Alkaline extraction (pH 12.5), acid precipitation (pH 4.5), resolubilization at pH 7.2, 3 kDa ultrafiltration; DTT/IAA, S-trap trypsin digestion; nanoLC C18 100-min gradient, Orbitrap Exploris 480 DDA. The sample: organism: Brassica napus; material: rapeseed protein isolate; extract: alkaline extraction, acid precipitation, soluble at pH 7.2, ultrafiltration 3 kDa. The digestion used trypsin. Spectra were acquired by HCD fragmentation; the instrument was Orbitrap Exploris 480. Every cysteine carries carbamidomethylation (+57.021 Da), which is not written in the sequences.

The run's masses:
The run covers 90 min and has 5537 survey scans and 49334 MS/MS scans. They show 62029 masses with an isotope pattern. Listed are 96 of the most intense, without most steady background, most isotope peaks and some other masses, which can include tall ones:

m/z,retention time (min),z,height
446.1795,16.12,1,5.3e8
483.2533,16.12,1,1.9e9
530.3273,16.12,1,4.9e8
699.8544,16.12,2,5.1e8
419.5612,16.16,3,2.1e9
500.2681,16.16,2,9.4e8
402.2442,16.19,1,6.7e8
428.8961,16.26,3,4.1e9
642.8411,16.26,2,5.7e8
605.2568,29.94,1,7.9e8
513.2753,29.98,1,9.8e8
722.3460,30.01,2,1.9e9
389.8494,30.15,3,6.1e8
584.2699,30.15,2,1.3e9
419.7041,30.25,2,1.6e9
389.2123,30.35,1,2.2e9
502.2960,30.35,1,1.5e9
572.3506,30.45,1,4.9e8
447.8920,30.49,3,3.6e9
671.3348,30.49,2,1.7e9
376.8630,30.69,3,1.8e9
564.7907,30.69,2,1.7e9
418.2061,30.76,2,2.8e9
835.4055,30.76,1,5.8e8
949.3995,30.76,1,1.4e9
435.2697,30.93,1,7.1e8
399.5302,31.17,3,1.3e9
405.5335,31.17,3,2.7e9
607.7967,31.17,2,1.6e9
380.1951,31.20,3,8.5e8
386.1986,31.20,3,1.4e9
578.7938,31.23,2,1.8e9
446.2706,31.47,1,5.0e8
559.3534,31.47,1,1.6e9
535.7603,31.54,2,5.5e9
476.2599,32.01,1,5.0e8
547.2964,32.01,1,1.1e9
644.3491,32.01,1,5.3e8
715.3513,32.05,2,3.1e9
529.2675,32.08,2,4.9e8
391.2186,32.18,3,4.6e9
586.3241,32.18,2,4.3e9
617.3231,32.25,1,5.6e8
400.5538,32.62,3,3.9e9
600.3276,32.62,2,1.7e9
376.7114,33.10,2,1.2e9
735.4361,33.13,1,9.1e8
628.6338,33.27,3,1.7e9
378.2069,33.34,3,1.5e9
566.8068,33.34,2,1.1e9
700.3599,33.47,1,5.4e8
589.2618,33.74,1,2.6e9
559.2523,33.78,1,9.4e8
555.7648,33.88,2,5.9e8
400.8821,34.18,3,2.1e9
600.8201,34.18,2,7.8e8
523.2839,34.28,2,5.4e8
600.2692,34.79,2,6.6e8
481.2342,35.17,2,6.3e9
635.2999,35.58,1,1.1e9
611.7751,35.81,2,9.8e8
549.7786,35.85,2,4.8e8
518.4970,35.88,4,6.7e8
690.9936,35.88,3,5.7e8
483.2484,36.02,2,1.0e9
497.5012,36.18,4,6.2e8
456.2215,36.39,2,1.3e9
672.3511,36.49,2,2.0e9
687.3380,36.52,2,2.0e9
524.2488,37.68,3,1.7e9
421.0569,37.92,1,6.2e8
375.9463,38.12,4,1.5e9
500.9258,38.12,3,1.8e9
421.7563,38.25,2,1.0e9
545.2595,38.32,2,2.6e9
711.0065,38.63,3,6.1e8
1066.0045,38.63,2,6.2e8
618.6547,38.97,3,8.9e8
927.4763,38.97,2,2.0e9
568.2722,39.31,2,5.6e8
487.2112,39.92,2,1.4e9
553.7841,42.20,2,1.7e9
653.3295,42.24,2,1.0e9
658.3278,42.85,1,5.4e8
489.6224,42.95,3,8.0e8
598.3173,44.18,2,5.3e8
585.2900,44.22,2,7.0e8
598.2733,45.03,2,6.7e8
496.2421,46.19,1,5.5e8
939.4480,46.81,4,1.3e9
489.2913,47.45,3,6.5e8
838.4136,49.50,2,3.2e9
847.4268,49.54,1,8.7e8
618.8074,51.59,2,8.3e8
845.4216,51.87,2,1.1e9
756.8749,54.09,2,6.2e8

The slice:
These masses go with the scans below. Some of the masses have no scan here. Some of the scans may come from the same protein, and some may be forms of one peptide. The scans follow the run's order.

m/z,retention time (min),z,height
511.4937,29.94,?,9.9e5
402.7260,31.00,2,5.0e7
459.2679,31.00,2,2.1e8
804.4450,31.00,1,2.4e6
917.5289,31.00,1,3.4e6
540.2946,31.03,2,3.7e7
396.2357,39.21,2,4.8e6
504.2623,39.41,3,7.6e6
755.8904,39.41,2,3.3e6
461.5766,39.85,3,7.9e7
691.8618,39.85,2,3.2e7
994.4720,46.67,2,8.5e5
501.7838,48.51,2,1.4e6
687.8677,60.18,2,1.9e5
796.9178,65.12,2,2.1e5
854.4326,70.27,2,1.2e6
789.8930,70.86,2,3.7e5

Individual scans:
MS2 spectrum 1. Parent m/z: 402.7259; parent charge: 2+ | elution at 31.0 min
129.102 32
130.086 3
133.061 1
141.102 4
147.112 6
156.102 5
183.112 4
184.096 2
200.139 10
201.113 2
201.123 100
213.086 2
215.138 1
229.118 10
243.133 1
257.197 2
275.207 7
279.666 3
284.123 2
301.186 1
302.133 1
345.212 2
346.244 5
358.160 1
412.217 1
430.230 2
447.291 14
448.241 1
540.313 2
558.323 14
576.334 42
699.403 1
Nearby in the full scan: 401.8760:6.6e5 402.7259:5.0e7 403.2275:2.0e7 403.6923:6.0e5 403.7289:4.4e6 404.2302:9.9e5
Ion assignments: {"147.11": "y1", "275.21": "y2", "346.24": "y3", "447.29": "y4", "576.33": "y5", "345.21": "y6²⁺", "229.12": "b2", "358.16": "b3", "129.10": "y1-H2O", "130.09": "y1-NH3", "257.20": "y2-H2O", "558.32": "y5-H2O", "279.67": "y5-H2O²⁺", "201.12": "a2", "200.14": "int. AK", "215.14": "int. IE-CO", "243.13": "int. IE", "284.12": "int. ETA-H2O", "301.19": "int. TAK", "302.13": "int. ETA", "430.23": "int. ETAK"}
Top hit: DIETAKK - high, 99%
Protein: 11S globulin (BnaC08g43570D, A0A078FAN5)

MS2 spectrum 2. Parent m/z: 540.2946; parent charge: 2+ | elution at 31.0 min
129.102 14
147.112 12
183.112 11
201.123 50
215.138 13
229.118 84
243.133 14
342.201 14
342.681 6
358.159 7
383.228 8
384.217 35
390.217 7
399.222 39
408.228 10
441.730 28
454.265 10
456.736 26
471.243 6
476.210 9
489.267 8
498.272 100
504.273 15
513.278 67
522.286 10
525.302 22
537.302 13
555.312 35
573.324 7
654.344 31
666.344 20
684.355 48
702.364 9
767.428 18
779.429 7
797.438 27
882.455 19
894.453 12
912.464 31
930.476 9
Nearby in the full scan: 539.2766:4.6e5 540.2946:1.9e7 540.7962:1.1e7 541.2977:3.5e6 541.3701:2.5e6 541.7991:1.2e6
Ion assignments: {"147.11": "y1", "229.12": "b2", "342.20": "b3", "471.24": "b4", "129.10": "y1-H2O", "201.12": "a2"}
Top hit: IDIETAK[+162.0528]K - fairly high, 90%
Protein: 11S globulin (BnaC08g43570D, A0A078FAN5)

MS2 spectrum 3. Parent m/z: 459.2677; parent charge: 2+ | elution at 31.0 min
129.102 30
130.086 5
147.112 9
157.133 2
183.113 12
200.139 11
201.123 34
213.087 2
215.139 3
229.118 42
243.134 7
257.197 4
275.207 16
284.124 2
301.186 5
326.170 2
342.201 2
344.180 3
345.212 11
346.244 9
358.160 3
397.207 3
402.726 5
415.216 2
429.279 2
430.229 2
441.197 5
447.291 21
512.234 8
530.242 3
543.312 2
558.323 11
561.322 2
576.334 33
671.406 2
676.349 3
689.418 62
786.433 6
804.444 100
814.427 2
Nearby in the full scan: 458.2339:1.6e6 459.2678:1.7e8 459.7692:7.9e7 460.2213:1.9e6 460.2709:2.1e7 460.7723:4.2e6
Against scan 1, the neutral mass is about 113.08 Da heavier. The two peak together, so the shorter may have broken off the longer in the ion source. The peaks in common include scan 1's y1, y2, y3, y4, y5 and y6²⁺. Moved by the same mass: scan 1's b2 to 342.20 (b3 here).
Ion assignments: {"147.11": "y1", "275.21": "y2", "346.24": "y3", "447.29": "y4", "576.33": "y5", "689.42": "y6", "345.21": "y6²⁺", "804.44": "y7", "402.73": "y7²⁺", "229.12": "b2", "342.20": "b3", "129.10": "y1-H2O", "130.09": "y1-NH3", "257.20": "y2-H2O", "429.28": "y4-H2O", "558.32": "y5-H2O", "671.41": "y6-H2O", "786.43": "y7-H2O", "201.12": "a2", "200.14": "int. AK", "215.14": "int. IE-CO", "243.13": "int. IE", "301.19": "int. TAK", "326.17": "int. IET-H2O", "344.18": "int. IET", "358.16": "int. DIE", "415.22": "int. IETA", "430.23": "int. ETAK"}
Top hit: IDIETAKK - high, 99%
Protein: 11S globulin (BnaC08g43570D, A0A078FAN5)

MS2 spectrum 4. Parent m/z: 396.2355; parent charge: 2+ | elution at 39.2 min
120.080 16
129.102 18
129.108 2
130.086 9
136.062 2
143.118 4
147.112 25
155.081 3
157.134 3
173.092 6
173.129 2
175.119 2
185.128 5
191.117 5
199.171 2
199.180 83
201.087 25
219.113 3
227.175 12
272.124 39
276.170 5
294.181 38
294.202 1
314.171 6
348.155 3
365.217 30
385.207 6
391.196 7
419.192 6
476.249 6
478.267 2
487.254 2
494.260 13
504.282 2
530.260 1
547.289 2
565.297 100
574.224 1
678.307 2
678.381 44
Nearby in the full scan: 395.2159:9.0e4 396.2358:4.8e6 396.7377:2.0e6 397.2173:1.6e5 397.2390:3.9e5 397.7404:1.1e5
Ion assignments: {"147.11": "y1", "294.18": "y2", "365.22": "y3", "494.26": "y4", "565.30": "y5", "678.38": "y6", "227.18": "b2", "129.10": "y1-H2O", "130.09": "y1-NH3", "276.17": "y2-H2O", "476.25": "y4-H2O", "547.29": "y5-H2O", "199.18": "a2", "157.13": "int. IA-CO", "173.09": "int. AE-CO", "185.13": "int. IA", "191.12": "int. AF-CO", "201.09": "int. AE", "219.11": "int. AF", "272.12": "int. AEA", "314.17": "int. IAE", "348.16": "int. EAF", "385.21": "int. IAEA", "419.19": "int. AEAF", "120.08": "immonium F"}
Top hit: IIAEAFK - high, 99%
Protein: 11S globulin (BnaC08g43570D, A0A078FAN5)

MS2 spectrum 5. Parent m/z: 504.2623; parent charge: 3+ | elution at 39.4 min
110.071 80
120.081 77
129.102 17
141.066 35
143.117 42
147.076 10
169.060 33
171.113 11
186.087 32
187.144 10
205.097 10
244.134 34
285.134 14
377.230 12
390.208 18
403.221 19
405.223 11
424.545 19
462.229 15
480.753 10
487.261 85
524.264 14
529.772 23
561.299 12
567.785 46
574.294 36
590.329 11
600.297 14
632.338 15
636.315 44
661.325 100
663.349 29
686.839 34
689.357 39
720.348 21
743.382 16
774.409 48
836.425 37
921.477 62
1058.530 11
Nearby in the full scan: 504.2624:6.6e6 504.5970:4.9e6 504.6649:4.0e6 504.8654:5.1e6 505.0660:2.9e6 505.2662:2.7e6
Ion assignments: {"147.08": "y1", "390.21": "y3", "487.26": "y4", "244.13": "y4²⁺", "574.29": "y5", "661.33": "y6", "774.41": "y7", "921.48": "y8", "1058.53": "y9", "529.77": "y9²⁺", "663.35": "y12²⁺", "186.09": "b2", "169.06": "b2-NH3", "720.35": "b7-NH3", "285.13": "int. HF", "405.22": "int. GPLH", "110.07": "immonium H", "120.08": "immonium F"}
Top hit: ANGPLHFISSPSRQ - high, 99%
Protein: 11S globulin (BnaC08g43570D, A0A078FAN5)

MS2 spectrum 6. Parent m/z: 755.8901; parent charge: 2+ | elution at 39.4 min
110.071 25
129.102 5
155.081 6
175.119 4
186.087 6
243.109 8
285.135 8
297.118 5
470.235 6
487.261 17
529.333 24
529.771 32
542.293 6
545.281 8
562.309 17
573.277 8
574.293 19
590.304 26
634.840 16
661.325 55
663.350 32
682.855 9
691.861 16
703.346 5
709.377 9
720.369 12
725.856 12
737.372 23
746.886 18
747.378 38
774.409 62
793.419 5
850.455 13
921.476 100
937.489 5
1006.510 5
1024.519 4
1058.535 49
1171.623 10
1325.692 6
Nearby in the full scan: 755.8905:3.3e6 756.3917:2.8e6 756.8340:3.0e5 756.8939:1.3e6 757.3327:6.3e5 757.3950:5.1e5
The same neutral mass as scan 5, at another charge and at about the same time. The peaks in common include that scan's y4, y5, y6, y7, y8, y9, y9²⁺ and y12²⁺.
Ion assignments: {"487.26": "y4", "574.29": "y5", "661.33": "y6", "774.41": "y7", "921.48": "y8", "1058.54": "y9", "529.77": "y9²⁺", "1171.62": "y10", "634.84": "y11²⁺", "1325.69": "y12", "663.35": "y12²⁺", "720.37": "y13²⁺", "186.09": "b2", "243.11": "b3", "590.30": "b6", "737.37": "b7", "850.46": "b8", "937.49": "b9", "1024.52": "b10", "682.86": "b13²⁺", "470.24": "y4-NH3", "573.28": "b6-NH3", "1006.51": "b10-H2O", "562.31": "a6", "709.38": "a7", "746.89": "p-H2O²⁺", "747.38": "p-NH3²⁺", "155.08": "int. GP", "285.14": "int. HF", "110.07": "immonium H"}
Top hit: ANGPLHFISSPSRQ - high, 99%
Protein: 11S globulin (BnaC08g43570D, A0A078FAN5)

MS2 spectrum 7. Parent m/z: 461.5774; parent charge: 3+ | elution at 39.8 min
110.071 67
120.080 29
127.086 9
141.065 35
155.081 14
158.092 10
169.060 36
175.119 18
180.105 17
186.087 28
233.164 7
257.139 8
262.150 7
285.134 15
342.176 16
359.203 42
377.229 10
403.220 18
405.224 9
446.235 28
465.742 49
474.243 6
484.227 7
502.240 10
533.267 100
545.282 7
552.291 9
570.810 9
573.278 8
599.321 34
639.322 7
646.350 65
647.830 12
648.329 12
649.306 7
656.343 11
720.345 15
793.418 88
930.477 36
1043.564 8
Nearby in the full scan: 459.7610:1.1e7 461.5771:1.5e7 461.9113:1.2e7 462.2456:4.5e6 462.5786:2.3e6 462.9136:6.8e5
Relative to scan 5, this peptide measures about 128.05 Da lighter. The peaks in common include that scan's b2. Moved by the same mass, divided by the ion's charge: that scan's y3 to 262.15 (y2 here), y4 to 359.20 (y3 here), y4²⁺ to 180.11 (y3²⁺ here), y5 to 446.24 (y4 here), y6 to 533.27 (y5 here).
Ion assignments: {"175.12": "y1", "262.15": "y2", "359.20": "y3", "180.11": "y3²⁺", "446.24": "y4", "533.27": "y5", "646.35": "y6", "793.42": "y7", "930.48": "y8", "465.74": "y8²⁺", "1043.56": "y9", "570.81": "y10²⁺", "599.32": "y11²⁺", "656.34": "y12²⁺", "186.09": "b2", "342.18": "y3-NH3", "647.83": "y12-NH3²⁺", "169.06": "b2-NH3", "573.28": "b6-NH3", "720.35": "b7-NH3", "158.09": "a2", "127.09": "int. GP-CO", "155.08": "int. GP", "257.14": "int. HF-CO", "285.13": "int. HF", "405.22": "int. GPLH", "110.07": "immonium H", "120.08": "immonium F", "648.33": "y12-NH3²⁺ isotope"}
Top hit: ANGPLHFISSPSR - high, 99%
Protein: 11S globulin (BnaC08g43570D, A0A078FAN5)

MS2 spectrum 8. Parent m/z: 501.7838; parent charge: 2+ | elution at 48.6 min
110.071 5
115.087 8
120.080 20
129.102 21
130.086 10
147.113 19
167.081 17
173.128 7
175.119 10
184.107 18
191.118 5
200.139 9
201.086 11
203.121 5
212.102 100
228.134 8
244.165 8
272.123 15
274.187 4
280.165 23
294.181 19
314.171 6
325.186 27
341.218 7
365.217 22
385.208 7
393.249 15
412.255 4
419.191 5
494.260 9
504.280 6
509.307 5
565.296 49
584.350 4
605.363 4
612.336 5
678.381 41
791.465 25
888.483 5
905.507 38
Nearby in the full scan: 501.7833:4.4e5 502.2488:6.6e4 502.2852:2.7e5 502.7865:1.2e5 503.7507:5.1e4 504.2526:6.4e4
Relative to scan 4, the neutral mass is about 211.10 Da heavier. Recurring here: scan 4's y1, y2, y3, y4, y5 and y6.
Ion assignments: {"147.11": "y1", "294.18": "y2", "365.22": "y3", "494.26": "y4", "565.30": "y5", "678.38": "y6", "791.47": "y7", "905.51": "y8", "212.10": "b2", "325.19": "b3", "509.31": "b5", "129.10": "y1-H2O", "130.09": "y1-NH3", "888.48": "y8-NH3", "184.11": "a2", "200.14": "int. NI-CO", "201.09": "int. AE", "228.13": "int. NI", "272.12": "int. AEA", "314.17": "int. IAE", "341.22": "int. NII", "385.21": "int. IAEA", "412.26": "int. NIIA", "419.19": "int. AEAF", "120.08": "immonium F"}
Top hit: PNIIAEAFK - high, 99%
Protein: 11S globulin (BnaC08g43570D, A0A078FAN5)

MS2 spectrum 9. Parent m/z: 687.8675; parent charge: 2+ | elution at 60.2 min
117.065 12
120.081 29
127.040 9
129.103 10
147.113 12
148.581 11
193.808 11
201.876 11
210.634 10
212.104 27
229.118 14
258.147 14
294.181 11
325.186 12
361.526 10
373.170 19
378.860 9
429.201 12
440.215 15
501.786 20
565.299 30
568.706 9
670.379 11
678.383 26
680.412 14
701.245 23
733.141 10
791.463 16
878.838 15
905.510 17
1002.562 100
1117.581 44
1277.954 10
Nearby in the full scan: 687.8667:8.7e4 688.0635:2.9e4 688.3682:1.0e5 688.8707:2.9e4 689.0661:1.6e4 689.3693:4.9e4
Compared with scan 8, the neutral mass is about 372.17 Da heavier. Shared peaks include that scan's y1, y2, y5, y6, y7 and y8.
Ion assignments: {"147.11": "y1", "294.18": "y2", "565.30": "y5", "678.38": "y6", "791.46": "y7", "905.51": "y8", "1002.56": "y9", "501.79": "y9²⁺", "1117.58": "y10", "258.15": "b3", "373.17": "b4", "129.10": "y1-H2O", "117.07": "a2", "212.10": "int. PN", "229.12": "int. ID", "325.19": "int. PNI", "440.22": "int. IDPN", "120.08": "immonium F"}
Top hit: SGIDPNIIAEAFK - high, 99%
Protein: 11S globulin (BnaC08g43570D, A0A078FAN5)

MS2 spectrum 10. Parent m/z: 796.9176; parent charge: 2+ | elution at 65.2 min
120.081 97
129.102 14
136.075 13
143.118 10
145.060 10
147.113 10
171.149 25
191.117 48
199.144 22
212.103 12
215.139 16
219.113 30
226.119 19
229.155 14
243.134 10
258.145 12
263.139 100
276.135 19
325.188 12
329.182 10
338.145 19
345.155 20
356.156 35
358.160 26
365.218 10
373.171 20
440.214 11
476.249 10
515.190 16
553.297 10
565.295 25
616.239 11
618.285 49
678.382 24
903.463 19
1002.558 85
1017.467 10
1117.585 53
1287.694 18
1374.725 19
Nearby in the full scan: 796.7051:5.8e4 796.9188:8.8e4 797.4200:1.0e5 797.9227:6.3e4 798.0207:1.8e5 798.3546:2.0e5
Relative to scan 9, this peptide measures about 218.10 Da heavier. Shared peaks include that scan's y1, y5, y6, y9 and y10. Shifted by that mass: that scan's b3 to 476.25 (b5 here).
Ion assignments: {"147.11": "y1", "365.22": "y3", "565.30": "y5", "678.38": "y6", "1002.56": "y9", "1117.59": "y10", "1287.69": "y12", "1374.73": "y13", "219.11": "b2", "476.25": "b5", "129.10": "y1-H2O", "345.16": "b4-H2O", "191.12": "a2", "145.06": "int. SG", "212.10": "int. PN", "258.15": "int. SGI", "325.19": "int. PNI", "373.17": "int. SGID", "440.21": "int. IDPN", "120.08": "immonium F"}
Top hit: AFSGIDPNIIAEAFK - high, 99%
Protein: 11S globulin (BnaC08g43570D, A0A078FAN5)

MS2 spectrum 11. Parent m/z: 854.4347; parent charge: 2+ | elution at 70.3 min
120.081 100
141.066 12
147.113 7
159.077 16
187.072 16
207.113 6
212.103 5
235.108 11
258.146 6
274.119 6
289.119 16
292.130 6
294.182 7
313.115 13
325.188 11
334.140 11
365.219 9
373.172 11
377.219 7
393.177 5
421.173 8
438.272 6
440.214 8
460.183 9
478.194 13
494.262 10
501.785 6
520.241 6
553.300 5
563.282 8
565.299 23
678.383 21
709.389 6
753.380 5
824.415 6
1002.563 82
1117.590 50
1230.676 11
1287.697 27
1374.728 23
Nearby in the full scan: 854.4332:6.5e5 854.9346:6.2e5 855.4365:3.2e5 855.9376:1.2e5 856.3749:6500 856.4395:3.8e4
Relative to scan 10, this peptide measures about 115.03 Da heavier. Recurring here: that scan's y1, y3, y5, y6, y9, y10, y12 and y13. Moved by the same mass: that scan's b2 to 334.14 (b3 here).
Ion assignments: {"147.11": "y1", "294.18": "y2", "365.22": "y3", "494.26": "y4", "565.30": "y5", "678.38": "y6", "1002.56": "y9", "501.79": "y9²⁺", "1117.59": "y10", "1230.68": "y11", "1287.70": "y12", "1374.73": "y13", "187.07": "b2", "334.14": "b3", "421.17": "b4", "478.19": "b5", "460.18": "b5-H2O", "159.08": "a2", "393.18": "a4", "207.11": "int. FS-CO", "212.10": "int. PN", "235.11": "int. FS", "258.15": "int. SGI", "274.12": "int. FSG-H2O", "292.13": "int. FSG", "325.19": "int. PNI", "373.17": "int. SGID", "438.27": "int. PNII", "440.21": "int. IDPN", "120.08": "immonium F"}
Top hit: N[+0.9840]AFSGIDPNIIAEAFK - high, 98%
Protein: 11S globulin (BnaC08g43570D, A0A078FAN5)

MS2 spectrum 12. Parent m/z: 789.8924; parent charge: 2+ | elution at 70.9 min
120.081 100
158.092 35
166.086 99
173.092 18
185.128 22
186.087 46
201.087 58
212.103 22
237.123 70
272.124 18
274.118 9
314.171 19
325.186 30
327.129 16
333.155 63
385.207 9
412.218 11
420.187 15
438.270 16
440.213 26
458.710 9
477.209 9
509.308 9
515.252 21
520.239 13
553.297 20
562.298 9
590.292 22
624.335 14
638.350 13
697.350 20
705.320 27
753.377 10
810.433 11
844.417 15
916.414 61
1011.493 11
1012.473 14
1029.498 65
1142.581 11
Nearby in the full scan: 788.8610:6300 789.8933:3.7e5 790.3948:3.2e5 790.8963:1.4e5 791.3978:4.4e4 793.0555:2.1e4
Ion assignments: {"166.09": "y1", "237.12": "y2", "186.09": "b2", "333.16": "b3", "420.19": "b4", "477.21": "b5", "590.29": "b6", "705.32": "b7", "916.41": "b9", "1029.50": "b10", "1142.58": "b11", "1011.49": "b10-H2O", "1012.47": "b10-NH3", "158.09": "a2", "562.30": "a6", "173.09": "int. AE-CO", "185.13": "int. IA", "201.09": "int. AE", "212.10": "int. PN", "272.12": "int. AEA", "314.17": "int. IAE", "325.19": "int. PNI", "327.13": "int. DPN", "385.21": "int. IAEA", "438.27": "int. PNII", "440.21": "int. IDPN", "509.31": "int. PNIIA", "638.35": "int. PNIIAE", "120.08": "immonium F"}
Top hit: NAFSGIDPNIIAEAF - high, 99%
Protein: 11S globulin (BnaC08g43570D, A0A078FAN5)

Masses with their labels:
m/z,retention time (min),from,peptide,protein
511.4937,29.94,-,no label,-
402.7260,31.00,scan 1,DIETAKK,11S globulin (A0A078FAN5)
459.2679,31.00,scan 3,IDIETAKK,11S globulin (A0A078FAN5)
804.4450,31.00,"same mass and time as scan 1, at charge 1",DIETAKK,11S globulin (A0A078FAN5)
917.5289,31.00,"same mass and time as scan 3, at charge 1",IDIETAKK,11S globulin (A0A078FAN5)
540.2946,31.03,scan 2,IDIETAK[+162.0528]K,11S globulin (A0A078FAN5)
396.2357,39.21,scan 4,IIAEAFK,11S globulin (A0A078FAN5)
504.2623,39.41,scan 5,ANGPLHFISSPSRQ,11S globulin (A0A078FAN5)
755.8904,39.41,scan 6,ANGPLHFISSPSRQ,11S globulin (A0A078FAN5)
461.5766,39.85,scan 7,ANGPLHFISSPSR,11S globulin (A0A078FAN5)
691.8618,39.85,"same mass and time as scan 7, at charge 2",ANGPLHFISSPSR,11S globulin (A0A078FAN5)
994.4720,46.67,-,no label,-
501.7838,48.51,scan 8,PNIIAEAFK,11S globulin (A0A078FAN5)
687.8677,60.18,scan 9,SGIDPNIIAEAFK,11S globulin (A0A078FAN5)
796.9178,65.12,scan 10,AFSGIDPNIIAEAFK,11S globulin (A0A078FAN5)
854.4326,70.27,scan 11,N[+0.9840]AFSGIDPNIIAEAFK,11S globulin (A0A078FAN5)
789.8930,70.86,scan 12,NAFSGIDPNIIAEAF,11S globulin (A0A078FAN5)

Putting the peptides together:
- Scans 1, 2, 3, 4, 5, 6, 7, 8, 9, 10, 11 and 12: 10 peptides of 11S globulin (BnaC08g43570D, A0A078FAN5). These scans cover residues 209-232 and 246-259 of its 446 residues.